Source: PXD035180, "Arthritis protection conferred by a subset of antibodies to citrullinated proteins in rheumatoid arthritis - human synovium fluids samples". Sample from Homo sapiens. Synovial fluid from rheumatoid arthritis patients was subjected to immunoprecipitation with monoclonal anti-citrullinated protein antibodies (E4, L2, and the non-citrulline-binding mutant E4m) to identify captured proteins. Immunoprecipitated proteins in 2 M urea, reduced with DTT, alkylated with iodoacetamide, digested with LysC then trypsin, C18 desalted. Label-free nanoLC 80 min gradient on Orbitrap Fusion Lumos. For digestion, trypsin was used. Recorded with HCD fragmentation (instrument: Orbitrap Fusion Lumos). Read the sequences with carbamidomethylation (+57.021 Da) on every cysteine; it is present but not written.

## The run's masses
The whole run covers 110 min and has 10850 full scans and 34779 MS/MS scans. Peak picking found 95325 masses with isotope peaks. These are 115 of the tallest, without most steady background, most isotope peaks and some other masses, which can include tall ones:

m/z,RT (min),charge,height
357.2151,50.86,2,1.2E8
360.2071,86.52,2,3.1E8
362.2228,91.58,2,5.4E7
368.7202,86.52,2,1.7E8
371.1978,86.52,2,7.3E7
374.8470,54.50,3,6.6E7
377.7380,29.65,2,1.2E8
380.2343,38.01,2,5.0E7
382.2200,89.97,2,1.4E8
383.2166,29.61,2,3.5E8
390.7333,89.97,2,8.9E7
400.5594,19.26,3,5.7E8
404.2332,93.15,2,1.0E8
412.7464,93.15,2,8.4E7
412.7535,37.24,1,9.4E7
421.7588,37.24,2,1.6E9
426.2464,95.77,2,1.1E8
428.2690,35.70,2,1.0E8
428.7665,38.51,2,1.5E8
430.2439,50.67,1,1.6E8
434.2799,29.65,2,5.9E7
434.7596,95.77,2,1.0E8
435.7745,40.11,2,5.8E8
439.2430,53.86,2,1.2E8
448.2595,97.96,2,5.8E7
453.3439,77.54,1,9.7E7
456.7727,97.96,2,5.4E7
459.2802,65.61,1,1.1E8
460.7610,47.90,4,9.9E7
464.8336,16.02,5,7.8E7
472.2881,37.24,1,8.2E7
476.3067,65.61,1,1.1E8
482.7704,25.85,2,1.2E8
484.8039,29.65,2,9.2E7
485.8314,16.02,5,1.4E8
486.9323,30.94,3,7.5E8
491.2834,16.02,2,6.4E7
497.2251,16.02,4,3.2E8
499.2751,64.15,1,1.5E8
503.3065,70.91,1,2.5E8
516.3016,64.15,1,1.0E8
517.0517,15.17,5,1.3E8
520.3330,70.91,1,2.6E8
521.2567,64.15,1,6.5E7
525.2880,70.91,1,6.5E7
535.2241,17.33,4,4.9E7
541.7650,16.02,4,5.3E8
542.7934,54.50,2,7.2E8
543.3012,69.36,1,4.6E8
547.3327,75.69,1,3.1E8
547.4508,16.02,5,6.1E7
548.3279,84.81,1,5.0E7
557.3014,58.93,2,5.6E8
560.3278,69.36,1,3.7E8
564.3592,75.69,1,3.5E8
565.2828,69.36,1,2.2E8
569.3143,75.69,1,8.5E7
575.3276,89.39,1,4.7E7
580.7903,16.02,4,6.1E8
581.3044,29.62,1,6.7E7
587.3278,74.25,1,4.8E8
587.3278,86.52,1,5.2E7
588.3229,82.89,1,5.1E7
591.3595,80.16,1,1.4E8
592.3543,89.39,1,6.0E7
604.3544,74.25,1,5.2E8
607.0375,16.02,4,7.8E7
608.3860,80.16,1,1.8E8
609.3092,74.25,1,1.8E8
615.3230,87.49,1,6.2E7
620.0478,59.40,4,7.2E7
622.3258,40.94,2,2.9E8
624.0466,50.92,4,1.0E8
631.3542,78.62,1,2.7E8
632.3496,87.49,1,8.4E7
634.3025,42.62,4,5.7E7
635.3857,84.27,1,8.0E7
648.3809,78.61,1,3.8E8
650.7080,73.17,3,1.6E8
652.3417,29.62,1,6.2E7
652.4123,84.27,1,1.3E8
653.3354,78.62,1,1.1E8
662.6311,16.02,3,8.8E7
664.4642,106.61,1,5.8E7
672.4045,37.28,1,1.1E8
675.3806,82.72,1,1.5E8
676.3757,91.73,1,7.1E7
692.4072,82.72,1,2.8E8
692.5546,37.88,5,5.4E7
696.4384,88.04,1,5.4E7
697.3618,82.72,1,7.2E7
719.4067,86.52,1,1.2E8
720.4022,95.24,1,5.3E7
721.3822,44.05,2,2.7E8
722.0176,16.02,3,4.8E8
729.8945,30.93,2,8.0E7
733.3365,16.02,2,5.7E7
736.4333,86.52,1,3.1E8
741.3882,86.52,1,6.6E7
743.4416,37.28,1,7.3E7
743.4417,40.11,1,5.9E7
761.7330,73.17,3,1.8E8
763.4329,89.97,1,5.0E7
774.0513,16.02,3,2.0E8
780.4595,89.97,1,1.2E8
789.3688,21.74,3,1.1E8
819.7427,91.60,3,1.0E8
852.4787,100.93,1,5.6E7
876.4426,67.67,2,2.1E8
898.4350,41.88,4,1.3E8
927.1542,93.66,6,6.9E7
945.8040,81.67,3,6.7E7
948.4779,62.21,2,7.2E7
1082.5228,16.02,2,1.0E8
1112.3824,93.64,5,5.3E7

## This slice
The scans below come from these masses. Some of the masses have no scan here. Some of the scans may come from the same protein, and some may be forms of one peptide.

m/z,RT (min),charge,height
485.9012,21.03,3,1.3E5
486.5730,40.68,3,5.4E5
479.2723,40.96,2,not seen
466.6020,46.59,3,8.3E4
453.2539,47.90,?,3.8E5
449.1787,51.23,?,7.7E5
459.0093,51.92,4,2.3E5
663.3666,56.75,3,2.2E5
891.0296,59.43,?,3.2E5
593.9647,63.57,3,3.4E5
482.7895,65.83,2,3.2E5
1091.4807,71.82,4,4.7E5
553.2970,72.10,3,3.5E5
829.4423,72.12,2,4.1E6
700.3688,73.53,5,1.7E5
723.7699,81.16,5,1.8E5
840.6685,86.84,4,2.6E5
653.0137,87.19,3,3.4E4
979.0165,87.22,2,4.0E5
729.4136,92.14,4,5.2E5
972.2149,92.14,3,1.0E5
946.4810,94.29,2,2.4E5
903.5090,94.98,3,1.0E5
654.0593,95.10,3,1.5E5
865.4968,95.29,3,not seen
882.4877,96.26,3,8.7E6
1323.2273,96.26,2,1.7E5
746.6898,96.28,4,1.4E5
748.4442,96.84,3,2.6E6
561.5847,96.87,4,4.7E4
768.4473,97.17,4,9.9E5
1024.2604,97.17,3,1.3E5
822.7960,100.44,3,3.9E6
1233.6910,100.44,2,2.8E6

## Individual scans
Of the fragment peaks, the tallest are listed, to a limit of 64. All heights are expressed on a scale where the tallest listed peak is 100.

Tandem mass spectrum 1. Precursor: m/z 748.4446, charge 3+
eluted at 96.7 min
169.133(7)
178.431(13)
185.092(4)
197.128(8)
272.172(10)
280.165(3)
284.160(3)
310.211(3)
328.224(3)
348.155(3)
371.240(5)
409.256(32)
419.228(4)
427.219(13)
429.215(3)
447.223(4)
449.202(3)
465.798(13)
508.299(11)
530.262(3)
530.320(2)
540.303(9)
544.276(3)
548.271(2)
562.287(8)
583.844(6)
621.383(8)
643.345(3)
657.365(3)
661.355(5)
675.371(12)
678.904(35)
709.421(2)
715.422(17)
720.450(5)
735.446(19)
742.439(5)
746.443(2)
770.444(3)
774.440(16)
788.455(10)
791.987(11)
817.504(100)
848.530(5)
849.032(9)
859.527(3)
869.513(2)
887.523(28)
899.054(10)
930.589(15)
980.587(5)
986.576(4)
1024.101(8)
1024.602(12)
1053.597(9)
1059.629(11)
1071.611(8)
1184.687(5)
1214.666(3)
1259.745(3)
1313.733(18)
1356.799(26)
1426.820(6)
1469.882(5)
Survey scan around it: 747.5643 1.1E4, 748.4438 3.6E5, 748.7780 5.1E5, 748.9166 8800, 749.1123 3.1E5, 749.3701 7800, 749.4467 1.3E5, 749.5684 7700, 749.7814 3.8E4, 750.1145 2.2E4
Fragment assignments: 272.17 -> y2 +PR, 371.24 -> y3 +V, 508.30 -> y4 +H, 621.38 -> y5 +L, 720.45 -> y6 +V, 817.50 -> y7 +P, 409.26 -> y7++, 930.59 -> y8 +L, 465.80 -> y8++, 1059.63 -> y9 +E, 530.32 -> y9++, 1259.75 -> y11 +SL, 1356.80 -> y12 +P, 678.90 -> y12++, 1469.88 -> y13 +L, 735.45 -> y13++, 791.99 -> y14++ +I, 848.53 -> y15++ +L, 899.05 -> y16++ +T, 980.59 -> y17++ +Y, 1024.10 -> y18++ +S, 715.42 -> y19+++ +P, 197.13 -> b2 +VP, 284.16 -> b3 +S, 447.22 -> b4 +Y, 548.27 -> b5 +T, 661.36 -> b6 +L, 774.44 -> b7 +I, 887.52 -> b8 +L, 1071.61 -> b10 +PS, 1184.69 -> b11 +L, 1313.73 -> b12 +E, 1426.82 -> b13 +L, 986.58 -> b18++, 429.22 -> b4-H2O, 530.26 -> b5-H2O, 643.35 -> b6-H2O, 869.51 -> b8-H2O, 1053.60 -> b10-H2O, 169.13 -> a2, 419.23 -> a4, 746.44 -> a7, 859.53 -> a8, 742.44 -> parent-H2O+++, 185.09 -> int(PS), 310.21 -> int(LPV), 328.22 -> int(TLI), 348.16 -> int(PSY), 427.22 -> int(PSLE), 449.20 -> int(PSYT), 540.30 -> int(PSLEL), 562.29 -> int(PSYTL), 675.37 -> int(PSYTLI), 849.03 -> y15++ isotope, 1024.60 -> y18++ isotope
ID: VPSYTLILPSLELPVLHVPR (0.95)
Protein: Apolipoprotein B-100 (APOB, P04114)

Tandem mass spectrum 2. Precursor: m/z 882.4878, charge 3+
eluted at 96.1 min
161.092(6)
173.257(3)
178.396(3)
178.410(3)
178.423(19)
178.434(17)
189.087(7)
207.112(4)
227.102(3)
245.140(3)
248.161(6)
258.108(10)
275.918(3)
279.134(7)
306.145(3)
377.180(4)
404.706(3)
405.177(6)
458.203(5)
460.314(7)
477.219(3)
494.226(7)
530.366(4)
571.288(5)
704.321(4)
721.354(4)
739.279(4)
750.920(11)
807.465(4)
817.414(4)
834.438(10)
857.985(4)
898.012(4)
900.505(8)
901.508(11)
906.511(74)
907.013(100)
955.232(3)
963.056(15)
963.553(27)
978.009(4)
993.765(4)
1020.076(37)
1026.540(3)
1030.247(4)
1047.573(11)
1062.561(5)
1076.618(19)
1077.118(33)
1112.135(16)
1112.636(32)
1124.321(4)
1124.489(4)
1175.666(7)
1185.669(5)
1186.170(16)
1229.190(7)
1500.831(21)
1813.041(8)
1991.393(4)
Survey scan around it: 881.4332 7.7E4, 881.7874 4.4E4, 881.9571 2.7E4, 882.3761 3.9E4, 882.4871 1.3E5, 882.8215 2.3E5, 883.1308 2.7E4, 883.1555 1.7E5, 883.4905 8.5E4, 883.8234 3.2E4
Fragment assignments: 248.16 -> y2 +TK, 460.31 -> y4 +VL, 900.51 -> y8, 1047.57 -> y9 +F, 1175.67 -> y10 +K, 1500.83 -> y13 +PEV, 750.92 -> y13++, 807.47 -> y14++ +L, 857.99 -> y15++ +T, 906.51 -> y16++ +P, 963.06 -> y17++ +L, 1020.08 -> y18++ +N, 1076.62 -> y19++ +L, 1112.14 -> y20++ +A, 1185.67 -> y21++ +F, 1229.19 -> y22++ +S, 189.09 -> b2 +TS, 494.23 -> b5 +SFA, 721.35 -> b7 +LN, 834.44 -> b8 +L, 258.11 -> b3-H2O, 405.18 -> b4-H2O, 704.32 -> b7-NH3, 817.41 -> b8-NH3, 978.01 -> b18-NH3++, 161.09 -> a2, 227.10 -> int(PE), 306.15 -> int(SFA), 907.01 -> y16++ isotope, 963.55 -> y17++ isotope, 1077.12 -> y19++ isotope, 1112.64 -> y20++ isotope
ID: TSSFALNLPTLPEVKFPEVDVLTK (0.99)
Protein: Apolipoprotein B-100 (APOB, P04114)

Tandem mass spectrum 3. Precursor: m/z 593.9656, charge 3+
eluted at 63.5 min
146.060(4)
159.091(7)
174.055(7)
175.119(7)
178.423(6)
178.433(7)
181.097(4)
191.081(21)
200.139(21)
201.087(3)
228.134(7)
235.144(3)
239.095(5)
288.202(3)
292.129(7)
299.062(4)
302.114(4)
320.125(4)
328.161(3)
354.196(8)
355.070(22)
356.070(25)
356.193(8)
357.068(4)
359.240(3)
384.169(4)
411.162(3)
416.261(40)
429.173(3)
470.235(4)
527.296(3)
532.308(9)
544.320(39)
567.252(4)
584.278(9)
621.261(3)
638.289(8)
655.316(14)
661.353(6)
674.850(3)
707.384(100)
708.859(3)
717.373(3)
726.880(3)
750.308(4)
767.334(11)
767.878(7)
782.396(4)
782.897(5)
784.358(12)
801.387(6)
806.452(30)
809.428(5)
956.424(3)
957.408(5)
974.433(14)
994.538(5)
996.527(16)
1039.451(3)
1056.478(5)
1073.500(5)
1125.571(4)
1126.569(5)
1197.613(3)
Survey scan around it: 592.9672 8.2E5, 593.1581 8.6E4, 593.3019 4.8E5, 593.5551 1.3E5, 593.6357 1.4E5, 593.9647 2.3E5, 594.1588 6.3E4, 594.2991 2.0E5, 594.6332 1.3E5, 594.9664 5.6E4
Fragment assignments: 175.12 -> y1 +R, 288.20 -> y2 +I, 359.24 -> y3 +A, 416.26 -> y4 +G, 544.32 -> y5 +Q, 707.38 -> y6 +Y, 354.20 -> y6++, 806.45 -> y7 +V, 996.53 -> y8 +W(+3.99), 1125.57 -> y9 +E, 228.13 -> b2 +NL, 356.19 -> b3 +Q, 470.24 -> b4 +N, 584.28 -> b5 +N, 655.32 -> b6 +A, 784.36 -> b7 +E, 974.43 -> b8 +W(+3.99), 1073.50 -> b9 +V, 527.30 -> y5-NH3, 767.88 -> y13-H2O++, 567.25 -> b5-NH3, 638.29 -> b6-NH3, 767.33 -> b7-NH3, 956.42 -> b8-H2O, 957.41 -> b8-NH3, 1056.48 -> b9-NH3, 200.14 -> a2, 201.09 -> int(AE), 292.13 -> int(YQ), 302.11 -> int(EW(+3.99)-H2O), 320.13 -> int(EW(+3.99)), 429.17 -> int(NNAE), 159.09 -> immonium W, 1126.57 -> y9 isotope
ID: NLQNNAEW(+3.99)VYQGAIR (0.90)
Protein: Apolipoprotein B-100 (APOB, P04114)

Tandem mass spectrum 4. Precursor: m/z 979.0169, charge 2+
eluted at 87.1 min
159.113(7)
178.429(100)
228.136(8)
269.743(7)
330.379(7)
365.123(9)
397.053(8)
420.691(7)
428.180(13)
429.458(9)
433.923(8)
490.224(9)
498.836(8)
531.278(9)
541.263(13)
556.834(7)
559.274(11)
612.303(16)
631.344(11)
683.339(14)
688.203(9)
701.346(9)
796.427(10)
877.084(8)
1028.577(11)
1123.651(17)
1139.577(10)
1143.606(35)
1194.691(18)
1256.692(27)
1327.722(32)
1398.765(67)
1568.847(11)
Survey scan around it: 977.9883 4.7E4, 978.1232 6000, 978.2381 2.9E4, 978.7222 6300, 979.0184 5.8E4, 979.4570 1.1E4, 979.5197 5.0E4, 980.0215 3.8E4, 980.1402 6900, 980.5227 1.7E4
Fragment assignments: 631.34 -> y6, 1028.58 -> y10, 1143.61 -> y11 +D, 1256.69 -> y12 +L, 1327.72 -> y13 +A, 1398.77 -> y14 +A, 559.27 -> b6, 701.35 -> b8 +AA, 428.18 -> b5-H2O, 541.26 -> b6-H2O, 612.30 -> b7-H2O, 683.34 -> b8-H2O, 796.43 -> b9-H2O, 159.11 -> a2, 531.28 -> a6, 228.14 -> int(LN)
ID: SVSDGIAALDLNAVANKIAD (0.90)
Protein: Apolipoprotein B-100 (APOB, P04114)

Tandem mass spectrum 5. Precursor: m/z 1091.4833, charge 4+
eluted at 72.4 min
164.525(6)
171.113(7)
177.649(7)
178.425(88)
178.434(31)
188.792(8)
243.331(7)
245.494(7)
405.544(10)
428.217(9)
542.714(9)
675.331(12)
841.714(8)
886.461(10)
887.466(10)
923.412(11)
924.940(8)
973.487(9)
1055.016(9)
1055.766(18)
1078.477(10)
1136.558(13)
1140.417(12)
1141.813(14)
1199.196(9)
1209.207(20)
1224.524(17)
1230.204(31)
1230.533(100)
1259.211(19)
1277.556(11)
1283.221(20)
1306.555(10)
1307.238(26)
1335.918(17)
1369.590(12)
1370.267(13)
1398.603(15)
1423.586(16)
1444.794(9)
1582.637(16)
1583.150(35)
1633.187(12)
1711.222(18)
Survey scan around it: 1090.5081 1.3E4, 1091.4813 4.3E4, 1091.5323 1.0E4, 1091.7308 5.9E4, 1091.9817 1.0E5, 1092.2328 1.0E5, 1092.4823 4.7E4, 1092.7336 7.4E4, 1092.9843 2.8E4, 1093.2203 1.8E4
Fragment assignments: 886.46 -> y8, 973.49 -> y9 +S, 1136.56 -> y10 +Y, 1055.02 -> y17++, 1582.64 -> y26++, 1711.22 -> y29++ +GTV, 1230.20 -> y32+++ +PAV, 1259.21 -> y33+++ +S, 1306.56 -> y35+++ +AA, 171.11 -> b2 +GI, 675.33 -> b8, 428.22 -> b5-H2O, 887.47 -> y8 isotope, 1230.53 -> y32+++ isotope, 1583.15 -> y26++ isotope
ID: GISTSAASPAVGTVGMDM(+31.99)DEDDDFSKWNFYYSPQSSPDKK (0.15); GISTSAASPAVGTVGM(+31.99)DMDEDDDFSKWNFYYSPQSSPDKK (0.10); GISTSAASPAVGTVGMDMDEDDDFSKW(+31.99)NFYYSPQSSPDKK (0.10)
Protein: Apolipoprotein B-100 (APOB, P04114), if the peptide is right

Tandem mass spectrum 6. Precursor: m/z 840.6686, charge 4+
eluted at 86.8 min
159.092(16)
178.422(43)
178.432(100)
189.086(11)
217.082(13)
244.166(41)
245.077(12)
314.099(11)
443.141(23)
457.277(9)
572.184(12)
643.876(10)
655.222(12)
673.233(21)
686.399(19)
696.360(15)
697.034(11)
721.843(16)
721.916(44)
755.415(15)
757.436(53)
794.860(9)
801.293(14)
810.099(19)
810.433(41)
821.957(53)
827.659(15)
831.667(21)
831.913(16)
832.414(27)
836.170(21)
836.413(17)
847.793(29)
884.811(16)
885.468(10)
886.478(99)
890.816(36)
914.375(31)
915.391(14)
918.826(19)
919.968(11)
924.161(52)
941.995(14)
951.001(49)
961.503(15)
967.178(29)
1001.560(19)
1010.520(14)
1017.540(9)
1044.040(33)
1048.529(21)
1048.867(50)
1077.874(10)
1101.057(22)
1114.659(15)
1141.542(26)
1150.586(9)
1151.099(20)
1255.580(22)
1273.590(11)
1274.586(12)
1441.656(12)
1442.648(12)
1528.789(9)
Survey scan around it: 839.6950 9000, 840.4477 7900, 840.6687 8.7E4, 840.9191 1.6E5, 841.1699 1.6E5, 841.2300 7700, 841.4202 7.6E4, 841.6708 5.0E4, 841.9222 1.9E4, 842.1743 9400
Fragment assignments: 244.17 -> y2 +PK, 457.28 -> y4 +NV, 1001.56 -> y9, 1114.66 -> y10 +L, 686.40 -> y13++ +SGL, 721.92 -> y14++ +A, 757.44 -> y15++ +A, 821.96 -> y16++ +E, 886.48 -> y17++ +E, 951.00 -> y18++ +E, 1044.04 -> y19++ +W, 696.36 -> y19+++, 1101.06 -> y20++ +N, 1150.59 -> y21++ +V, 810.10 -> y22+++ +K, 847.79 -> y23+++ +I, 924.16 -> y25+++ +TQ, 967.18 -> y26+++ +E, 1048.53 -> y28+++ +DE, 217.08 -> b2 +ES, 1273.59 -> b11, 794.86 -> b13++ +WE, 942.00 -> y18-H2O++, 314.10 -> b3-H2O, 443.14 -> b4-H2O, 572.18 -> b5-H2O, 673.23 -> b6-H2O, 801.29 -> b7-H2O, 914.38 -> b8-H2O, 1141.54 -> b10-H2O, 1255.58 -> b11-H2O, 1441.66 -> b12-H2O, 1442.65 -> b12-NH3, 915.39 -> b15-NH3++, 189.09 -> a2, 836.17 -> parent-H2O++++, 836.41 -> parent-NH3++++, 245.08 -> int(DE), 159.09 -> immonium W, 810.43 -> y22+++ isotope, 1048.87 -> y28+++ isotope, 1274.59 -> b11 isotope
ID: ESDEETQIKVNWEEEAASGLLTSLKDNVPK (0.99)
Protein: Apolipoprotein B-100 (APOB, P04114)

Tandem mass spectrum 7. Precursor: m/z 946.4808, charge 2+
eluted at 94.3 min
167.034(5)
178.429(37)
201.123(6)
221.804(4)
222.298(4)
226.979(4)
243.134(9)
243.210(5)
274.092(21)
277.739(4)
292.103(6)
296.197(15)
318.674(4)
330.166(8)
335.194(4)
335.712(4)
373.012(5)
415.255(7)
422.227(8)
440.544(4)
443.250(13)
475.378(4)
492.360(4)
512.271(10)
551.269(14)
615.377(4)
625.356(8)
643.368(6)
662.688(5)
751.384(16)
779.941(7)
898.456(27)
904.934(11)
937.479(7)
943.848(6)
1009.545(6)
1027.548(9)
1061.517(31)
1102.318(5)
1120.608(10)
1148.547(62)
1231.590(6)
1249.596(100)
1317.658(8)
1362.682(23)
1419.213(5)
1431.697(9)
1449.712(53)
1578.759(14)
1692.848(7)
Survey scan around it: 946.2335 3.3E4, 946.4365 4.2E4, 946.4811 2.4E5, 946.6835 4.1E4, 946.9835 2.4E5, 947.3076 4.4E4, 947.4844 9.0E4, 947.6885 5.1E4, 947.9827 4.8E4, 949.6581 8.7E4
Fragment assignments: 335.19 -> y3 +STK, 422.23 -> y4 +S, 551.27 -> y5 +E, 751.38 -> y7 +SI, 898.46 -> y8 +F, 1061.52 -> y9 +Y, 1148.55 -> y10 +S, 1249.60 -> y11 +T, 1362.68 -> y12 +L, 1449.71 -> y13 +S, 1578.76 -> y14 +E, 201.12 -> b2 +LS, 443.25 -> b4 +LE, 643.37 -> b6 +SL, 1231.59 -> y11-H2O, 1431.70 -> y13-H2O, 296.20 -> b3-H2O, 512.27 -> b5-H2O, 625.36 -> b6-H2O, 415.26 -> a4, 937.48 -> parent-H2O++, 243.13 -> int(LE), 330.17 -> int(SLE)
ID: LSLESLTSYFSIESSTK (0.99)
Protein: Apolipoprotein B-100 (APOB, P04114)

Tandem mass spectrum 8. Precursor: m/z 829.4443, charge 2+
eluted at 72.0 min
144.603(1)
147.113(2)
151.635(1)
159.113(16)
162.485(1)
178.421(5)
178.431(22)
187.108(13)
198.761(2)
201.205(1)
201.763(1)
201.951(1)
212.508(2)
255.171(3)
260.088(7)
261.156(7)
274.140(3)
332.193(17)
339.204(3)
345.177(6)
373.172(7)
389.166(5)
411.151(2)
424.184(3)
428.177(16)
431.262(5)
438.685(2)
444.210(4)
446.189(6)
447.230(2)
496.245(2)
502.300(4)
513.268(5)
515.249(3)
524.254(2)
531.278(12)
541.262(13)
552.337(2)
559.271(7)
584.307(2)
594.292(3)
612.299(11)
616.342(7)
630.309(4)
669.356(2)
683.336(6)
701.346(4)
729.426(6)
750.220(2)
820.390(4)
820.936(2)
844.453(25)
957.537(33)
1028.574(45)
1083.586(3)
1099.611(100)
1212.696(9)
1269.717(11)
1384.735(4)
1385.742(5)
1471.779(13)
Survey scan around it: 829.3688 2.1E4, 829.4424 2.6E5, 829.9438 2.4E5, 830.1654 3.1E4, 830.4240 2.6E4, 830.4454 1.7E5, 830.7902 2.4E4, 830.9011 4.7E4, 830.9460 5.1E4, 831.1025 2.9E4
Against scan 4, the neutral mass is about 299.15 Da lighter. The peaks in common include scan 4's b6 and b8. Shifted by that mass: that scan's y6 to 332.19 (y3 here), y10 to 729.43 (y7 here), y11 to 844.45 (y8 here), y12 to 957.54 (y9 here), y13 to 1028.57 (y10 here).
Fragment assignments: 147.11 -> y1 +K, 261.16 -> y2 +N, 332.19 -> y3 +A, 431.26 -> y4 +V, 502.30 -> y5 +A, 616.34 -> y6 +N, 729.43 -> y7 +L, 844.45 -> y8 +D, 957.54 -> y9 +L, 1028.57 -> y10 +A, 1099.61 -> y11 +A, 1212.70 -> y12 +I, 1269.72 -> y13 +G, 1384.74 -> y14 +D, 1471.78 -> y15 +S, 187.11 -> b2 +SV, 274.14 -> b3 +S, 389.17 -> b4 +D, 446.19 -> b5 +G, 559.27 -> b6 +I, 630.31 -> b7 +A, 701.35 -> b8 +A, 428.18 -> b5-H2O, 541.26 -> b6-H2O, 612.30 -> b7-H2O, 683.34 -> b8-H2O, 159.11 -> a2, 531.28 -> a6, 820.94 -> parent-NH3++, 260.09 -> int(SDG), 373.17 -> int(SDGI), 1385.74 -> y14 isotope
ID: SVSDGIAALDLNAVANK (0.99)
Protein: Apolipoprotein B-100 (APOB, P04114)

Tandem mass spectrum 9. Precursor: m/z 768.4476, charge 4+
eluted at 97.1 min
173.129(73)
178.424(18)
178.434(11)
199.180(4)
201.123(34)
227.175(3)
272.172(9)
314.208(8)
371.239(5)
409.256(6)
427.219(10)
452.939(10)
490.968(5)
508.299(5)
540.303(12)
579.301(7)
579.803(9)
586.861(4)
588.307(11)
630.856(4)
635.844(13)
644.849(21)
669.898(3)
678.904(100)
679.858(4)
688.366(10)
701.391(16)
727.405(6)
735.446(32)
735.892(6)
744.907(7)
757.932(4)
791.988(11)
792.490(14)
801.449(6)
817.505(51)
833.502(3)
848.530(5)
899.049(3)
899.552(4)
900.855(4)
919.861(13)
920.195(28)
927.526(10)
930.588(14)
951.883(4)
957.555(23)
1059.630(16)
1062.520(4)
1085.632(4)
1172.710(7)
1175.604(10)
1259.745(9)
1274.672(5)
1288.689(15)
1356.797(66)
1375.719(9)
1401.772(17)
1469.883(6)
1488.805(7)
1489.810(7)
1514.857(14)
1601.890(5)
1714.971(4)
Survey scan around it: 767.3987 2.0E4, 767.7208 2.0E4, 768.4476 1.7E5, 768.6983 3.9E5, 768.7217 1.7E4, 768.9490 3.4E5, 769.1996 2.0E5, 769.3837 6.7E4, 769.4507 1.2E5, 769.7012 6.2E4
Relative to scan 1, this peptide measures about 827.45 Da heavier. The peaks in common include scan 1's y11, y12, y12++, y13, y13++, y14++, y15++ and y16++. Moved by the same mass: scan 1's b4 to 1274.67 (b12 here), b5 to 1375.72 (b13 here), b6 to 1488.81 (b14 here), b7 to 1601.89 (b15 here), b8 to 1714.97 (b16 here).
Fragment assignments: 272.17 -> y2 +PR, 371.24 -> y3 +V, 508.30 -> y4 +H, 817.51 -> y7 +PVL, 409.26 -> y7++, 930.59 -> y8 +L, 1059.63 -> y9 +E, 1172.71 -> y10 +L, 586.86 -> y10++, 1259.75 -> y11 +S, 1356.80 -> y12 +P, 678.90 -> y12++, 452.94 -> y12+++, 1469.88 -> y13 +L, 735.45 -> y13++, 791.99 -> y14++ +I, 848.53 -> y15++ +L, 899.05 -> y16++ +T, 833.50 -> y22+++, 919.86 -> y25+++ +GSD, 957.56 -> y26+++ +L, 201.12 -> b2 +SI, 314.21 -> b3 +L, 927.53 -> b9, 1274.67 -> b12 +PSY, 1375.72 -> b13 +T, 688.37 -> b13++, 1488.81 -> b14 +L, 744.91 -> b14++, 1601.89 -> b15 +I, 801.45 -> b15++, 1714.97 -> b16 +L, 900.86 -> b25+++, 669.90 -> y12-H2O++, 679.86 -> b13-NH3++, 173.13 -> a2, 199.18 -> int(IL-CO), 227.18 -> int(IL), 427.22 -> int(PSLE), 540.30 -> int(PSLEL), 792.49 -> y14++ isotope, 899.55 -> y16++ isotope, 920.20 -> y25+++ isotope, 1489.81 -> b14 isotope
ID: SILGSDVRVPSYTLILPSLELPVLHVPR (0.99)
Protein: Apolipoprotein B-100 (APOB, P04114)

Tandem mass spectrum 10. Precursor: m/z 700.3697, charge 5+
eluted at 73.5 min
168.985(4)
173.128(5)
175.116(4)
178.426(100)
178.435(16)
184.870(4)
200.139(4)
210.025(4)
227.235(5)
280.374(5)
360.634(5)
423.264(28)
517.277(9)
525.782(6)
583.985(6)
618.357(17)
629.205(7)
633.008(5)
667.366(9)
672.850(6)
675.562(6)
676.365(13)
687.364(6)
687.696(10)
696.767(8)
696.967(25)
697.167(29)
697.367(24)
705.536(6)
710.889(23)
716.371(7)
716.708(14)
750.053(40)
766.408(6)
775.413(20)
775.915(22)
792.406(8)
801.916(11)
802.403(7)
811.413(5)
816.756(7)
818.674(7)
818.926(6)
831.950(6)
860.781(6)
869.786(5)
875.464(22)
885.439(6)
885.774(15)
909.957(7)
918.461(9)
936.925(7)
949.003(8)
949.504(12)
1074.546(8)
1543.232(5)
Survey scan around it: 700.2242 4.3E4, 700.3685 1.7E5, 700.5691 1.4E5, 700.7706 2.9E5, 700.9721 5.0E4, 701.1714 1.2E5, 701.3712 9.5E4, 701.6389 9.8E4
Fragment assignments: 175.12 -> y1 +R, 618.36 -> y6, 423.26 -> y8++ +VK, 710.89 -> y14++, 775.41 -> y15++ +E, 517.28 -> y15+++, 831.95 -> y16++ +I, 875.46 -> y17++ +S, 583.99 -> y17+++, 949.00 -> y18++ +F, 633.01 -> y18+++, 687.36 -> y19+++ +Y, 716.37 -> y20+++ +S, 750.05 -> y21+++ +T, 816.76 -> y23+++ +SL, 525.78 -> b10++, 676.37 -> b13++ +SLT, 918.46 -> b17++, 766.41 -> y15-H2O++, 792.41 -> b15-H2O++, 909.96 -> b17-NH3++, 200.14 -> a3, 696.77 -> parent-H2O^5, 696.97 -> parent-NH3^5, 687.70 -> y19+++ isotope, 697.17 -> parent-NH3^5 isotope, 697.37 -> parent-NH3^5 2nd isotope, 716.71 -> y20+++ isotope, 775.92 -> y15++ isotope, 949.50 -> y18++ isotope
ID: GAVDHKLSLESLTSYFSIESSTKGDVKGSVLSR (0.90)
Protein: Apolipoprotein B-100 (APOB, P04114)

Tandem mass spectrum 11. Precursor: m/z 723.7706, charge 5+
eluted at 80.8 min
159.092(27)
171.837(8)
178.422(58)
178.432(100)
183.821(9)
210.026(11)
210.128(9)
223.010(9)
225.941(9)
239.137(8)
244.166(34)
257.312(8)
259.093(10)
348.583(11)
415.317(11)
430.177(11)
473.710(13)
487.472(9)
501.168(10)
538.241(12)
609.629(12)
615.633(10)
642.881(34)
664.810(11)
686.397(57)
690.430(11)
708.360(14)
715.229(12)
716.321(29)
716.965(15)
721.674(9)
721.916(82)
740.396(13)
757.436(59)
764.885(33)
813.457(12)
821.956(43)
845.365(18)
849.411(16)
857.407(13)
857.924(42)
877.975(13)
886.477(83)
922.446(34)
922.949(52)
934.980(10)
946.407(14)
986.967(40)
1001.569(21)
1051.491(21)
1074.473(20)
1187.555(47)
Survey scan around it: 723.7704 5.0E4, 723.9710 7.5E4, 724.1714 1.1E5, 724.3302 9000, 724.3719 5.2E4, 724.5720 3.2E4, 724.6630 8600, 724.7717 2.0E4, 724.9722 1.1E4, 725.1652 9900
Compared with scan 6, the neutral mass is about 255.17 Da heavier. Shared peaks include scan 6's y2, y9, y13++, y14++, y15++, y16++ and y17++. Shifted by that mass, divided by the ion's charge: scan 6's b13++ to 922.45 (b15++ here).
Fragment assignments: 244.17 -> y2 +PK, 1001.57 -> y9, 642.88 -> y12++ +GLL, 686.40 -> y13++ +S, 721.92 -> y14++ +A, 757.44 -> y15++ +A, 821.96 -> y16++ +E, 886.48 -> y17++ +E, 716.32 -> b6, 845.37 -> b7 +E, 946.41 -> b8 +T, 473.71 -> b8++, 1074.47 -> b9 +Q, 1187.56 -> b10 +I, 764.89 -> b13++ +KVN, 857.92 -> b14++ +W, 922.45 -> b15++ +E, 986.97 -> b16++ +E, 1051.49 -> b17++ +E, 849.41 -> b14-NH3++, 259.09 -> int(EE), 159.09 -> immonium W, 922.95 -> b15++ isotope
ID: VRESDEETQIKVNWEEEAASGLLTSLKDNVPK (0.90)
Protein: Apolipoprotein B-100 (APOB, P04114)

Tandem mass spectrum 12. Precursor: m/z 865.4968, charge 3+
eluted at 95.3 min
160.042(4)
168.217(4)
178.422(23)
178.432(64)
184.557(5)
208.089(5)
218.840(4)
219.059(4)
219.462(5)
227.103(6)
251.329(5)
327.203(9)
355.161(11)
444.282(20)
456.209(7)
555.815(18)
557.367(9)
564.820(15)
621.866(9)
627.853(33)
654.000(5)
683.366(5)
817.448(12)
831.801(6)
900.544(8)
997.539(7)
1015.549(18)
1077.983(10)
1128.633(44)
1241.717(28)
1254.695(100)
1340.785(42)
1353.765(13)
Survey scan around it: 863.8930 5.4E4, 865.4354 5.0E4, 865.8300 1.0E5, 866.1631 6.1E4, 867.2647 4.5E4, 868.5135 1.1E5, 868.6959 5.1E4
Fragment assignments: 444.28 -> y4, 557.37 -> y5 +I, 900.54 -> y8 +TIE, 1254.70 -> y11 +PEQ, 627.85 -> y11++, 1353.77 -> y12 +V, 817.45 -> b7, 1015.55 -> b9 +PT, 1128.63 -> b10 +I, 564.82 -> b10++, 1241.72 -> b11 +I, 1340.79 -> b12 +V, 997.54 -> b9-H2O, 555.82 -> b10-H2O++, 227.10 -> int(PE), 355.16 -> int(PEQ), 456.21 -> int(PEQT)
ID: KIADFELPTIIVPEQTIEIPSIK (0.90)
Protein: Apolipoprotein B-100 (APOB, P04114)

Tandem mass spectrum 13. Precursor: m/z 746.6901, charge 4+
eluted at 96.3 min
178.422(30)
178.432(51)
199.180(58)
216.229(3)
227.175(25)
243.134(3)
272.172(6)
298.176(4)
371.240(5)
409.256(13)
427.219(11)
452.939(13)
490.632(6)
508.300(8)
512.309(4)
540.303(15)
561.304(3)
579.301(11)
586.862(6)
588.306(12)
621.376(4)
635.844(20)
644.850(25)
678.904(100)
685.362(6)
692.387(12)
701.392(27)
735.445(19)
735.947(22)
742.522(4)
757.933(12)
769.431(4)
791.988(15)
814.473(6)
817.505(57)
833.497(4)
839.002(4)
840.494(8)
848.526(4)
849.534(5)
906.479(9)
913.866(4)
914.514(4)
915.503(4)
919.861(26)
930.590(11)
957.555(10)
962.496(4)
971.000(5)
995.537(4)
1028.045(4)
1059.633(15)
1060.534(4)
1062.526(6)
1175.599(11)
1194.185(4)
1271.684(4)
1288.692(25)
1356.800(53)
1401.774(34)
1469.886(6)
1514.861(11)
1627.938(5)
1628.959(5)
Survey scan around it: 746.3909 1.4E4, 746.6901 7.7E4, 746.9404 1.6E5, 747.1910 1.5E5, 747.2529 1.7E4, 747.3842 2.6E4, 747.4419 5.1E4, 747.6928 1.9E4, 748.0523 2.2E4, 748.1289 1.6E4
Compared with scan 9, this peptide measures about 87.03 Da lighter. Shared peaks include scan 9's y12+++, y13, y13++, y14++, y15++, y22+++, y25+++ and y26+++. Moved by the same mass, divided by the ion's charge: that scan's b3 to 227.18 (b2 here), b9 to 840.49 (b8 here), b13 to 1288.69 (b12 here), b13++ to 644.85 (b12++ here), b14 to 1401.77 (b13 here).
Fragment assignments: 272.17 -> y2 +PR, 371.24 -> y3 +V, 508.30 -> y4 +H, 817.51 -> y7 +PVL, 409.26 -> y7++, 930.59 -> y8 +L, 1059.63 -> y9 +E, 586.86 -> y10++ +L, 1356.80 -> y12 +PS, 678.90 -> y12++, 452.94 -> y12+++, 1469.89 -> y13 +L, 735.45 -> y13++, 490.63 -> y13+++, 791.99 -> y14++ +I, 848.53 -> y15++ +L, 833.50 -> y22+++, 919.86 -> y25+++ +GSD, 957.56 -> y26+++ +L, 227.18 -> b2 +IL, 840.49 -> b8, 1288.69 -> b12, 644.85 -> b12++, 1401.77 -> b13 +L, 701.39 -> b13++, 1514.86 -> b14 +I, 757.93 -> b14++, 1627.94 -> b15 +L, 814.47 -> b15++, 635.84 -> b12-H2O++, 692.39 -> b13-H2O++, 199.18 -> a2, 243.13 -> int(LE), 298.18 -> int(LPS), 427.22 -> int(PSLE), 540.30 -> int(PSLEL), 735.95 -> y13++ isotope
ID: ILGSDVRVPSYTLILPSLELPVLHVPR (0.99)
Protein: Apolipoprotein B-100 (APOB, P04114)

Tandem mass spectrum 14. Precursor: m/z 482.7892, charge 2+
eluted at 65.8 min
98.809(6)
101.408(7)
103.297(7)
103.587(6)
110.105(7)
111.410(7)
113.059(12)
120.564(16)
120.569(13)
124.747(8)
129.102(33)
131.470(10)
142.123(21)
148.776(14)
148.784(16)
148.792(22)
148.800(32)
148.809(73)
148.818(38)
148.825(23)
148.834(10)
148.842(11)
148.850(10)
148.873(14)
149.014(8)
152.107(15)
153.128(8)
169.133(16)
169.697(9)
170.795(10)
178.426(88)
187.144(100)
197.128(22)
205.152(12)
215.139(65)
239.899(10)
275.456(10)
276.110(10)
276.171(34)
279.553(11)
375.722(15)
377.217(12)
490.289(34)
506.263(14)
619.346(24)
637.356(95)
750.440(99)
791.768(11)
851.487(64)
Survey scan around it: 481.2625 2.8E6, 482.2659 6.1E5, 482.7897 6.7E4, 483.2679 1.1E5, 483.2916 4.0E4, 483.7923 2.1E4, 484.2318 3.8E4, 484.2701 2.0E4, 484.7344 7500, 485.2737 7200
Fragment assignments: 490.29 -> y4, 637.36 -> y5 +F, 750.44 -> y6 +I, 375.72 -> y6++, 851.49 -> y7 +T, 215.14 -> b2 +LT, 619.35 -> y5-H2O, 197.13 -> b2-H2O, 187.14 -> a2, 276.17 -> int(FK), 377.22 -> int(FKT), 506.26 -> int(FKTE)
ID: LTIFKTEL (0.98)
Protein: Apolipoprotein B-100 (APOB, P04114)

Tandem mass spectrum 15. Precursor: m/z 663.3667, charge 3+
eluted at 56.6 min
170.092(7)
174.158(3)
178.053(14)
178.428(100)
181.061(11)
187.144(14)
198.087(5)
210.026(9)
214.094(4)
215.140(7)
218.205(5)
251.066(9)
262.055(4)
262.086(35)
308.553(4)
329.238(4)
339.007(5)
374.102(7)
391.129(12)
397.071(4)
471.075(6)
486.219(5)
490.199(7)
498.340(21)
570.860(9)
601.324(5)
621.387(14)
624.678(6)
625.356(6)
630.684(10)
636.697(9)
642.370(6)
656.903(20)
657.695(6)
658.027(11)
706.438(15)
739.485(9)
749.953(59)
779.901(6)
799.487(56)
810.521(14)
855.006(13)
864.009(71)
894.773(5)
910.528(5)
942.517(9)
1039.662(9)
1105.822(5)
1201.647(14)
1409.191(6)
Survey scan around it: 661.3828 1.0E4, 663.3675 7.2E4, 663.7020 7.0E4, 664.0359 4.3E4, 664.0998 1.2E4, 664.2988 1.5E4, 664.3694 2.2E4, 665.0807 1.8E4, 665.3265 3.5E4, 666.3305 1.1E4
Fragment assignments: 498.34 -> y4, 739.49 -> y6 +QI, 810.52 -> y7 +A, 1039.66 -> y9 +TK, 570.86 -> y10++ +T, 621.39 -> y11++ +T, 656.90 -> y12++ +A, 706.44 -> y13++ +V, 749.95 -> y14++ +S, 799.49 -> y15++ +V, 864.01 -> y16++ +E, 625.36 -> y17+++ +M(+15.99), 262.09 -> b2 +NM(+15.99), 391.13 -> b3 +E, 490.20 -> b4 +V, 855.01 -> y16-H2O++, 198.09 -> b2-CH4SO, 374.10 -> b3-NH3, 657.70 -> parent-NH3+++, 658.03 -> parent-NH3+++ isotope
ID: NM(+15.99)EVSVATTTKAQIPILR (0.99)
Protein: Apolipoprotein B-100 (APOB, P04114)

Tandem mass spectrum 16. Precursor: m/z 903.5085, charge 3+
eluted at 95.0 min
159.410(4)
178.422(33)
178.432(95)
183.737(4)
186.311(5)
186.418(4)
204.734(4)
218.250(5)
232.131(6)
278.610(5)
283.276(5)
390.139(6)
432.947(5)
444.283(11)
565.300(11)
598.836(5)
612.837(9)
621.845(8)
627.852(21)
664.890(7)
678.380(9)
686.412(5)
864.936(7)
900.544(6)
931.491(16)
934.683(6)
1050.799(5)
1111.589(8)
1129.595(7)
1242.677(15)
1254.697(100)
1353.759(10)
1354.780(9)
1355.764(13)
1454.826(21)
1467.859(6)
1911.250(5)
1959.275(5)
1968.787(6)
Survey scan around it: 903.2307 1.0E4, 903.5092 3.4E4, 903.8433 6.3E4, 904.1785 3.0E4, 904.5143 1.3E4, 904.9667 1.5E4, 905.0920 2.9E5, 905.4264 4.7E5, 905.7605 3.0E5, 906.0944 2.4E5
Against scan 12, this peptide measures about 114.04 Da heavier. The peaks in common include that scan's y4, y8, y11, y11++ and y12. Moved by the same mass, divided by the ion's charge: scan 12's b7 to 931.49 (b8 here), b9 to 1129.60 (b10 here), b10 to 1242.68 (b11 here), b10++ to 621.85 (b11++ here), b11 to 1355.76 (b12 here).
Fragment assignments: 444.28 -> y4, 686.41 -> y6 +EI, 900.54 -> y8 +TI, 1254.70 -> y11 +PEQ, 627.85 -> y11++, 1353.76 -> y12 +V, 931.49 -> b8, 1129.60 -> b10 +PT, 565.30 -> b10++, 1242.68 -> b11 +I, 621.85 -> b11++, 1355.76 -> b12 +I, 678.38 -> b12++, 1454.83 -> b13 +V, 1111.59 -> b10-H2O, 612.84 -> b11-H2O++
ID: NKIADFELPTIIVPEQTIEIPSIK (0.90)
Protein: Apolipoprotein B-100 (APOB, P04114)

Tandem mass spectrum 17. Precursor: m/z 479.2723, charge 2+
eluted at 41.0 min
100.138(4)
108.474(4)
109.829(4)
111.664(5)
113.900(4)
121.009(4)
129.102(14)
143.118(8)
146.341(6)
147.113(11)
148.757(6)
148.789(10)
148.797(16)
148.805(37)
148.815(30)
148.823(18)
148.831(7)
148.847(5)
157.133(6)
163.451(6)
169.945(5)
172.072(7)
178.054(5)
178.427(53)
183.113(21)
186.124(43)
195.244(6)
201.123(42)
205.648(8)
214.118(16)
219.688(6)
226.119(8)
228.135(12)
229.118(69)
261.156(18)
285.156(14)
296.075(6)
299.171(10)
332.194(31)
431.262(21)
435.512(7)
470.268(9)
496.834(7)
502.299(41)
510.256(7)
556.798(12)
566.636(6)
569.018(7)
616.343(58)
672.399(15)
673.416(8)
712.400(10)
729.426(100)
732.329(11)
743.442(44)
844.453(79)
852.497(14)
Compared with scan 8, the neutral mass is about 700.34 Da lighter. Recurring here: that scan's y1, y2, y3, y4, y5, y6, y7 and y8.
Fragment assignments: 147.11 -> y1 +K, 261.16 -> y2 +N, 332.19 -> y3 +A, 431.26 -> y4 +V, 502.30 -> y5 +A, 616.34 -> y6 +N, 729.43 -> y7 +L, 844.45 -> y8 +D, 229.12 -> b2 +LD, 129.10 -> y1-H2O, 712.40 -> y7-NH3, 510.26 -> b5-NH3, 201.12 -> a2, 470.27 -> parent-H2O++, 228.14 -> int(LN), 285.16 -> int(NAV), 299.17 -> int(LNA)
ID: LDLNAVANK (0.99)
Protein: Apolipoprotein B-100 (APOB, P04114)

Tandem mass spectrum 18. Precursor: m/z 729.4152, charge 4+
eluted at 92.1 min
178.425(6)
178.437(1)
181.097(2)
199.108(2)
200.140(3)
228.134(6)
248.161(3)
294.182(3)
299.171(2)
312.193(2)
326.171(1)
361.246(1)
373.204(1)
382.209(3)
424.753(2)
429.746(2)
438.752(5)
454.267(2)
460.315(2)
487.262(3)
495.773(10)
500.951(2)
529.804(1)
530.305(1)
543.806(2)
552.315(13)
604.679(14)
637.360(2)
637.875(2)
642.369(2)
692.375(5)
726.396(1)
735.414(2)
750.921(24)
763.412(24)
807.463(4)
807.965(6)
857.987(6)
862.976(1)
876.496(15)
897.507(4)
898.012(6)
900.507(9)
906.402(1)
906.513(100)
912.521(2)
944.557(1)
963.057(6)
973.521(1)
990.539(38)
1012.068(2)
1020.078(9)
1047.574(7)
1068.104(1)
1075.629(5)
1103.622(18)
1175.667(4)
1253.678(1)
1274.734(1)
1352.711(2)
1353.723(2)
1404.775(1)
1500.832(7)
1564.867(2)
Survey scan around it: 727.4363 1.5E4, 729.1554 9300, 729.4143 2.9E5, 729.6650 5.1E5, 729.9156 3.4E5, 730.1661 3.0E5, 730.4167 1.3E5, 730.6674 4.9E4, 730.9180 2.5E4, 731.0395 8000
Compared with scan 2, the neutral mass is about 269.19 Da heavier. Shared peaks include scan 2's y10, y13, y13++, y14++, y15++, y16++, y17++ and y18++. Shifted by that mass: scan 2's b5 to 763.41 (b7 here), b7 to 990.54 (b9 here), b8 to 1103.62 (b10 here).
Fragment assignments: 248.16 -> y2 +TK, 361.25 -> y3 +L, 460.32 -> y4 +V, 900.51 -> y8, 1047.57 -> y9 +F, 1175.67 -> y10 +K, 1274.73 -> y11 +V, 637.88 -> y11++, 1500.83 -> y13 +PE, 750.92 -> y13++, 500.95 -> y13+++, 807.46 -> y14++ +L, 857.99 -> y15++ +T, 906.51 -> y16++ +P, 604.68 -> y16+++, 963.06 -> y17++ +L, 642.37 -> y17+++, 1020.08 -> y18++ +N, 692.38 -> b6, 763.41 -> b7 +A, 382.21 -> b7++, 876.50 -> b8 +L, 438.75 -> b8++, 990.54 -> b9 +N, 495.77 -> b9++, 1103.62 -> b10 +L, 552.32 -> b10++, 897.51 -> y16-H2O++, 1068.10 -> y19-NH3++, 373.20 -> b7-H2O++, 429.75 -> b8-H2O++, 973.52 -> b9-NH3, 487.26 -> b9-NH3++, 543.81 -> b10-NH3++, 735.41 -> a7, 1075.63 -> a10, 181.10 -> int(PT-H2O), 199.11 -> int(PT), 200.14 -> int(LN-CO), 228.13 -> int(LN), 294.18 -> int(LPT-H2O), 299.17 -> int(ALN), 312.19 -> int(LPT), 326.17 -> int(PEV), 454.27 -> int(PEVK), 637.36 -> int(PTLPEV), 807.97 -> y14++ isotope, 898.01 -> y16-H2O++ isotope
ID: LRTSSFALNLPTLPEVKFPEVDVLTK (0.99)
Protein: Apolipoprotein B-100 (APOB, P04114)

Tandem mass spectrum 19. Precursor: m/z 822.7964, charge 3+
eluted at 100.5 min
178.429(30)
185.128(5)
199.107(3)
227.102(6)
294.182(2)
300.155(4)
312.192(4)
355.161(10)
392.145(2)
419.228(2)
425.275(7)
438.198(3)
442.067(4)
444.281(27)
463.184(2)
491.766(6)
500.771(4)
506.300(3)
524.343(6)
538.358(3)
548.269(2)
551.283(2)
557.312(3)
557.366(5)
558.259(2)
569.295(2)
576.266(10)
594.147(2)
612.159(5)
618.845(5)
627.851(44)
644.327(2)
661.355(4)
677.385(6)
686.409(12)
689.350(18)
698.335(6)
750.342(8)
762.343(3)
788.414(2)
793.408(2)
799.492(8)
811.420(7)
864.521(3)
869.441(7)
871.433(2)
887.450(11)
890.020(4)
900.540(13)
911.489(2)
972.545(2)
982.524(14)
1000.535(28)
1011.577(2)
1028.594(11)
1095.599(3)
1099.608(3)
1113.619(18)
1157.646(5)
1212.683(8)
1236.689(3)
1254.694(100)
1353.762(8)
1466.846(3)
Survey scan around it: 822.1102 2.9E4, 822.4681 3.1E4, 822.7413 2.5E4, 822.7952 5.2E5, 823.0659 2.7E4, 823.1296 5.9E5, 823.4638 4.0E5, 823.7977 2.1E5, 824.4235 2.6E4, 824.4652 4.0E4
Compared with scan 12, the neutral mass is about 128.10 Da lighter. Recurring here: that scan's y4, y5, y8, y11, y11++ and y12. Shifted by that mass: that scan's b7 to 689.35 (b6 here), b9 to 887.45 (b8 here), b10 to 1000.54 (b9 here), b11 to 1113.62 (b10 here), b12 to 1212.68 (b11 here).
Fragment assignments: 444.28 -> y4, 557.37 -> y5 +I, 686.41 -> y6 +E, 799.49 -> y7 +I, 900.54 -> y8 +T, 1028.59 -> y9 +Q, 1157.65 -> y10 +E, 1254.69 -> y11 +P, 627.85 -> y11++, 1353.76 -> y12 +V, 677.39 -> y12++, 1466.85 -> y13 +I, 185.13 -> b2 +IA, 300.16 -> b3 +D, 576.27 -> b5 +FE, 689.35 -> b6 +L, 887.45 -> b8 +PT, 1000.54 -> b9 +I, 1113.62 -> b10 +I, 1212.68 -> b11 +V, 1011.58 -> y9-NH3, 1236.69 -> y11-H2O, 618.85 -> y11-H2O++, 558.26 -> b5-H2O, 869.44 -> b8-H2O, 982.52 -> b9-H2O, 1095.60 -> b10-H2O, 548.27 -> a5, 661.36 -> a6, 972.55 -> a9, 199.11 -> int(PT), 227.10 -> int(PE), 294.18 -> int(LPT-H2O), 312.19 -> int(LPT), 355.16 -> int(PEQ), 392.15 -> int(DFE), 425.28 -> int(LPTI), 463.18 -> int(ADFE), 524.34 -> int(PTIIV), 569.30 -> int(PEQTI), 698.34 -> int(PEQTIE)
ID: IADFELPTIIVPEQTIEIPSIK (0.99)
Protein: Apolipoprotein B-100 (APOB, P04114)

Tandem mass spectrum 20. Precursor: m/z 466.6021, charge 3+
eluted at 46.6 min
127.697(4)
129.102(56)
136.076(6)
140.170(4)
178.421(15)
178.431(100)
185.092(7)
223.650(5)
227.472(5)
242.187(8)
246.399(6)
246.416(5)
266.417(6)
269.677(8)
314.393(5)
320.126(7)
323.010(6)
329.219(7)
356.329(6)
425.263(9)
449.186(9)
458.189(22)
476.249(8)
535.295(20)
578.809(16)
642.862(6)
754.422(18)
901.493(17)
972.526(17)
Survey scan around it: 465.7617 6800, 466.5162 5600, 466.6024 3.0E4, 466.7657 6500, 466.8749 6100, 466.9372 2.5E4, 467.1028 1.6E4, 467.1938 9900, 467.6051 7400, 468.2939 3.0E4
Fragment assignments: 425.26 -> y3 +HLR, 269.68 -> y4++ +L, 754.42 -> y6 +TD, 901.49 -> y7 +F, 972.53 -> y8 +A, 535.30 -> y9++ +P, 578.81 -> y10++ +S, 642.86 -> y11++ +K, 242.19 -> b2 +IK, 329.22 -> b3 +S
ID: IKSPAFTDLHLR (0.99)
Protein: Apolipoprotein B-100 (APOB, P04114)

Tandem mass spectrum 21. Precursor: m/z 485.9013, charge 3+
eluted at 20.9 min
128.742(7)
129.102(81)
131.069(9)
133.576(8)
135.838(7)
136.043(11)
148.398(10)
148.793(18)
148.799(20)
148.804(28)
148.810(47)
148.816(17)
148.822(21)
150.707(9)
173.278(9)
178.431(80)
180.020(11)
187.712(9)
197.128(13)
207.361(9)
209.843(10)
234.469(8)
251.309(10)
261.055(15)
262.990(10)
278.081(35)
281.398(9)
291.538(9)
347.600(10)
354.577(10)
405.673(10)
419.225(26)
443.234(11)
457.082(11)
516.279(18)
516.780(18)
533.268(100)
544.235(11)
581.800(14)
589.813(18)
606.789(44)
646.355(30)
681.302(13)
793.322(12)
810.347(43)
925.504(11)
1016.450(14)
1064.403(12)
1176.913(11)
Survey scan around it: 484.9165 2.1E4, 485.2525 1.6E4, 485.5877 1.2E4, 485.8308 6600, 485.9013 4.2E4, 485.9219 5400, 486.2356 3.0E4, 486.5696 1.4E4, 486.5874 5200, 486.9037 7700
Fragment assignments: 419.23 -> y4, 533.27 -> y5 +N, 646.36 -> y6 +L, 516.28 -> y9++ +KQE, 589.81 -> y10++ +F, 278.08 -> b2 +M(+31.99)N, 681.30 -> b5 +FKQ, 810.35 -> b6 +E, 405.67 -> b6++, 129.10 -> y1-H2O, 261.06 -> b2-NH3, 793.32 -> b6-NH3, 136.04 -> a1, 516.78 -> y9++ isotope
ID: M(+31.99)NFKQELNGNTK (0.90)
Protein: Apolipoprotein B-100 (APOB, P04114)

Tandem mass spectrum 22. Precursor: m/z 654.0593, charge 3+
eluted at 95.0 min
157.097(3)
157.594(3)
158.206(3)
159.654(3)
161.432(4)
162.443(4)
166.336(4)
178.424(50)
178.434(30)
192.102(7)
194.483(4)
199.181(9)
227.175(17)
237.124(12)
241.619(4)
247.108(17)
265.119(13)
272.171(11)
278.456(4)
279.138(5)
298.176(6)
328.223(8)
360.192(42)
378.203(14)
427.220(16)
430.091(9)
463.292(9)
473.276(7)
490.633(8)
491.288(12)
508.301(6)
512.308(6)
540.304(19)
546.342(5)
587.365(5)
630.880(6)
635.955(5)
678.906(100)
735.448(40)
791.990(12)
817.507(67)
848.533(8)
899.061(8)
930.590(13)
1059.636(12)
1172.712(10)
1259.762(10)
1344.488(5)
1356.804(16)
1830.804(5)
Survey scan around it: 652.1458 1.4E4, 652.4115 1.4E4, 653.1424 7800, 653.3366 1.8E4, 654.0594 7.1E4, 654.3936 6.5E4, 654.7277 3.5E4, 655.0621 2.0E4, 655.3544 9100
Relative to scan 1, this peptide measures about 283.16 Da lighter. The peaks in common include scan 1's y9, y11, y12, y12++, y13++, y14++, y15++ and y16++. Moved by the same mass: scan 1's b5 to 265.12 (b2 here), b6 to 378.20 (b3 here), b7 to 491.29 (b4 here).
Fragment assignments: 272.17 -> y2 +PR, 508.30 -> y4 +HV, 817.51 -> y7 +PVL, 930.59 -> y8 +L, 1059.64 -> y9 +E, 1172.71 -> y10 +L, 1259.76 -> y11 +S, 1356.80 -> y12 +P, 678.91 -> y12++, 735.45 -> y13++ +L, 791.99 -> y14++ +I, 848.53 -> y15++ +L, 899.06 -> y16++ +T, 265.12 -> b2 +YT, 378.20 -> b3 +L, 491.29 -> b4 +I, 247.11 -> b2-H2O, 360.19 -> b3-H2O, 473.28 -> b4-H2O, 237.12 -> a2, 463.29 -> a4, 199.18 -> int(LI-CO), 227.18 -> int(LI), 298.18 -> int(LPS), 328.22 -> int(TLI), 427.22 -> int(PSLE), 540.30 -> int(PSLEL), 546.34 -> int(PVLHV)
ID: YTLILPSLELPVLHVPR (0.99)
Protein: Apolipoprotein B-100 (APOB, P04114)

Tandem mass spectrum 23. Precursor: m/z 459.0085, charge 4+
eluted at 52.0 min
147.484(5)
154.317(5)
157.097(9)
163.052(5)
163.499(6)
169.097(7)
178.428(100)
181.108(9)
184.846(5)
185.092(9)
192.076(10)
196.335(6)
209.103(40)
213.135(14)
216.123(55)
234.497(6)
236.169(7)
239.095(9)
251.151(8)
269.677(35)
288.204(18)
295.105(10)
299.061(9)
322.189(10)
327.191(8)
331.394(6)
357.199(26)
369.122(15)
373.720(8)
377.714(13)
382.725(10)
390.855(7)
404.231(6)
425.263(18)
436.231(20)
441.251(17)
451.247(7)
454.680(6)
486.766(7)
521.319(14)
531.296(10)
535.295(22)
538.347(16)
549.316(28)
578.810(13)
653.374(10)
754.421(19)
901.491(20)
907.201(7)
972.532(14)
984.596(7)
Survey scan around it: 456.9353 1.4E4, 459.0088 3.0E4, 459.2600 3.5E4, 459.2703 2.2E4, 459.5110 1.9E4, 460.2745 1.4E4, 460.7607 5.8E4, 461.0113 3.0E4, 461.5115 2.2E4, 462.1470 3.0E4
Relative to scan 20, the neutral mass is about 435.22 Da heavier. Shared peaks include that scan's y3, y4++, y6, y7, y8, y9++ and y10++.
Fragment assignments: 288.20 -> y2 +LR, 425.26 -> y3 +H, 213.14 -> y3++, 538.35 -> y4 +L, 269.68 -> y4++, 653.37 -> y5 +D, 327.19 -> y5++, 754.42 -> y6 +T, 377.71 -> y6++, 901.49 -> y7 +F, 451.25 -> y7++, 972.53 -> y8 +A, 486.77 -> y8++, 535.30 -> y9++ +P, 357.20 -> y9+++, 578.81 -> y10++ +S, 441.25 -> y15++++, 209.10 -> b2 +AH, 322.19 -> b3 +L, 436.23 -> b4 +N, 549.32 -> b5 +I, 382.73 -> b7++ +KS, 521.32 -> y4-NH3, 373.72 -> b7-H2O++, 181.11 -> a2, 157.10 -> int(SP-CO), 169.10 -> int(PA), 185.09 -> int(SP), 251.15 -> int(HL)
ID: AHLNIKSPAFTDLHLR (0.99)
Protein: Apolipoprotein B-100 (APOB, P04114)

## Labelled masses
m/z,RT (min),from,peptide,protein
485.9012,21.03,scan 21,M(+31.99)NFKQELNGNTK,APOB
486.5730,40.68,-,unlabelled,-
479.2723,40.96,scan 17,LDLNAVANK,APOB
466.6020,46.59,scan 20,IKSPAFTDLHLR,APOB
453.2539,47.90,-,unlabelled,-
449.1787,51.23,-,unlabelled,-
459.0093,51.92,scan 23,AHLNIKSPAFTDLHLR,APOB
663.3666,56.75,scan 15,NM(+15.99)EVSVATTTKAQIPILR,APOB
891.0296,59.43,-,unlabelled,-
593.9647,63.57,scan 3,NLQNNAEW(+3.99)VYQGAIR,APOB
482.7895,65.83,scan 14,LTIFKTEL,APOB
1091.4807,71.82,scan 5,GISTSAASPAVGTVGMDM(+31.99)DEDDDFSKWNFYYSPQSSPDKK (only a guess),"APOB, if the peptide is right"
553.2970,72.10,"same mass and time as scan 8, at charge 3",SVSDGIAALDLNAVANK,APOB
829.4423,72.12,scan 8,SVSDGIAALDLNAVANK,APOB
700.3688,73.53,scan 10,GAVDHKLSLESLTSYFSIESSTKGDVKGSVLSR,APOB
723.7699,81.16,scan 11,VRESDEETQIKVNWEEEAASGLLTSLKDNVPK,APOB
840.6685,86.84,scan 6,ESDEETQIKVNWEEEAASGLLTSLKDNVPK,APOB
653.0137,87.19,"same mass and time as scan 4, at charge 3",SVSDGIAALDLNAVANKIAD,APOB
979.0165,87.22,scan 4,SVSDGIAALDLNAVANKIAD,APOB
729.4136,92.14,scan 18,LRTSSFALNLPTLPEVKFPEVDVLTK,APOB
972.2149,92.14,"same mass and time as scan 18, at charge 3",LRTSSFALNLPTLPEVKFPEVDVLTK,APOB
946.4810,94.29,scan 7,LSLESLTSYFSIESSTK,APOB
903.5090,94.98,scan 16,NKIADFELPTIIVPEQTIEIPSIK,APOB
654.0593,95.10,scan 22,YTLILPSLELPVLHVPR,APOB
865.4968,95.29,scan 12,KIADFELPTIIVPEQTIEIPSIK,APOB
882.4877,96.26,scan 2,TSSFALNLPTLPEVKFPEVDVLTK,APOB
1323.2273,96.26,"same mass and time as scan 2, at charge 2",TSSFALNLPTLPEVKFPEVDVLTK,APOB
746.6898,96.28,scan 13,ILGSDVRVPSYTLILPSLELPVLHVPR,APOB
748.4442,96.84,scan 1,VPSYTLILPSLELPVLHVPR,APOB
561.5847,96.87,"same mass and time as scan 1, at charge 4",VPSYTLILPSLELPVLHVPR,APOB
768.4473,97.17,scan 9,SILGSDVRVPSYTLILPSLELPVLHVPR,APOB
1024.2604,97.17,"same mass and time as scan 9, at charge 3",SILGSDVRVPSYTLILPSLELPVLHVPR,APOB
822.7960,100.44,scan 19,IADFELPTIIVPEQTIEIPSIK,APOB
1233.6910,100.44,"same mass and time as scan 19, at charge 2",IADFELPTIIVPEQTIEIPSIK,APOB

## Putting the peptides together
- Scans 1, 2, 3, 4, 6, 7, 8, 9, 10, 11, 12, 13, 14, 15, 16, 17, 18, 19, 20, 21, 22 and 23: 22 peptides of Apolipoprotein B-100 (APOB, P04114). These scans cover residues 3284-3311, 3420-3449, 3475-3507, 3774-3799, 3830-3868, 3974-3989, 4036-4043, 4045-4076 and 4107-4121 of its 4563 residues. Scan 5 may belong here too.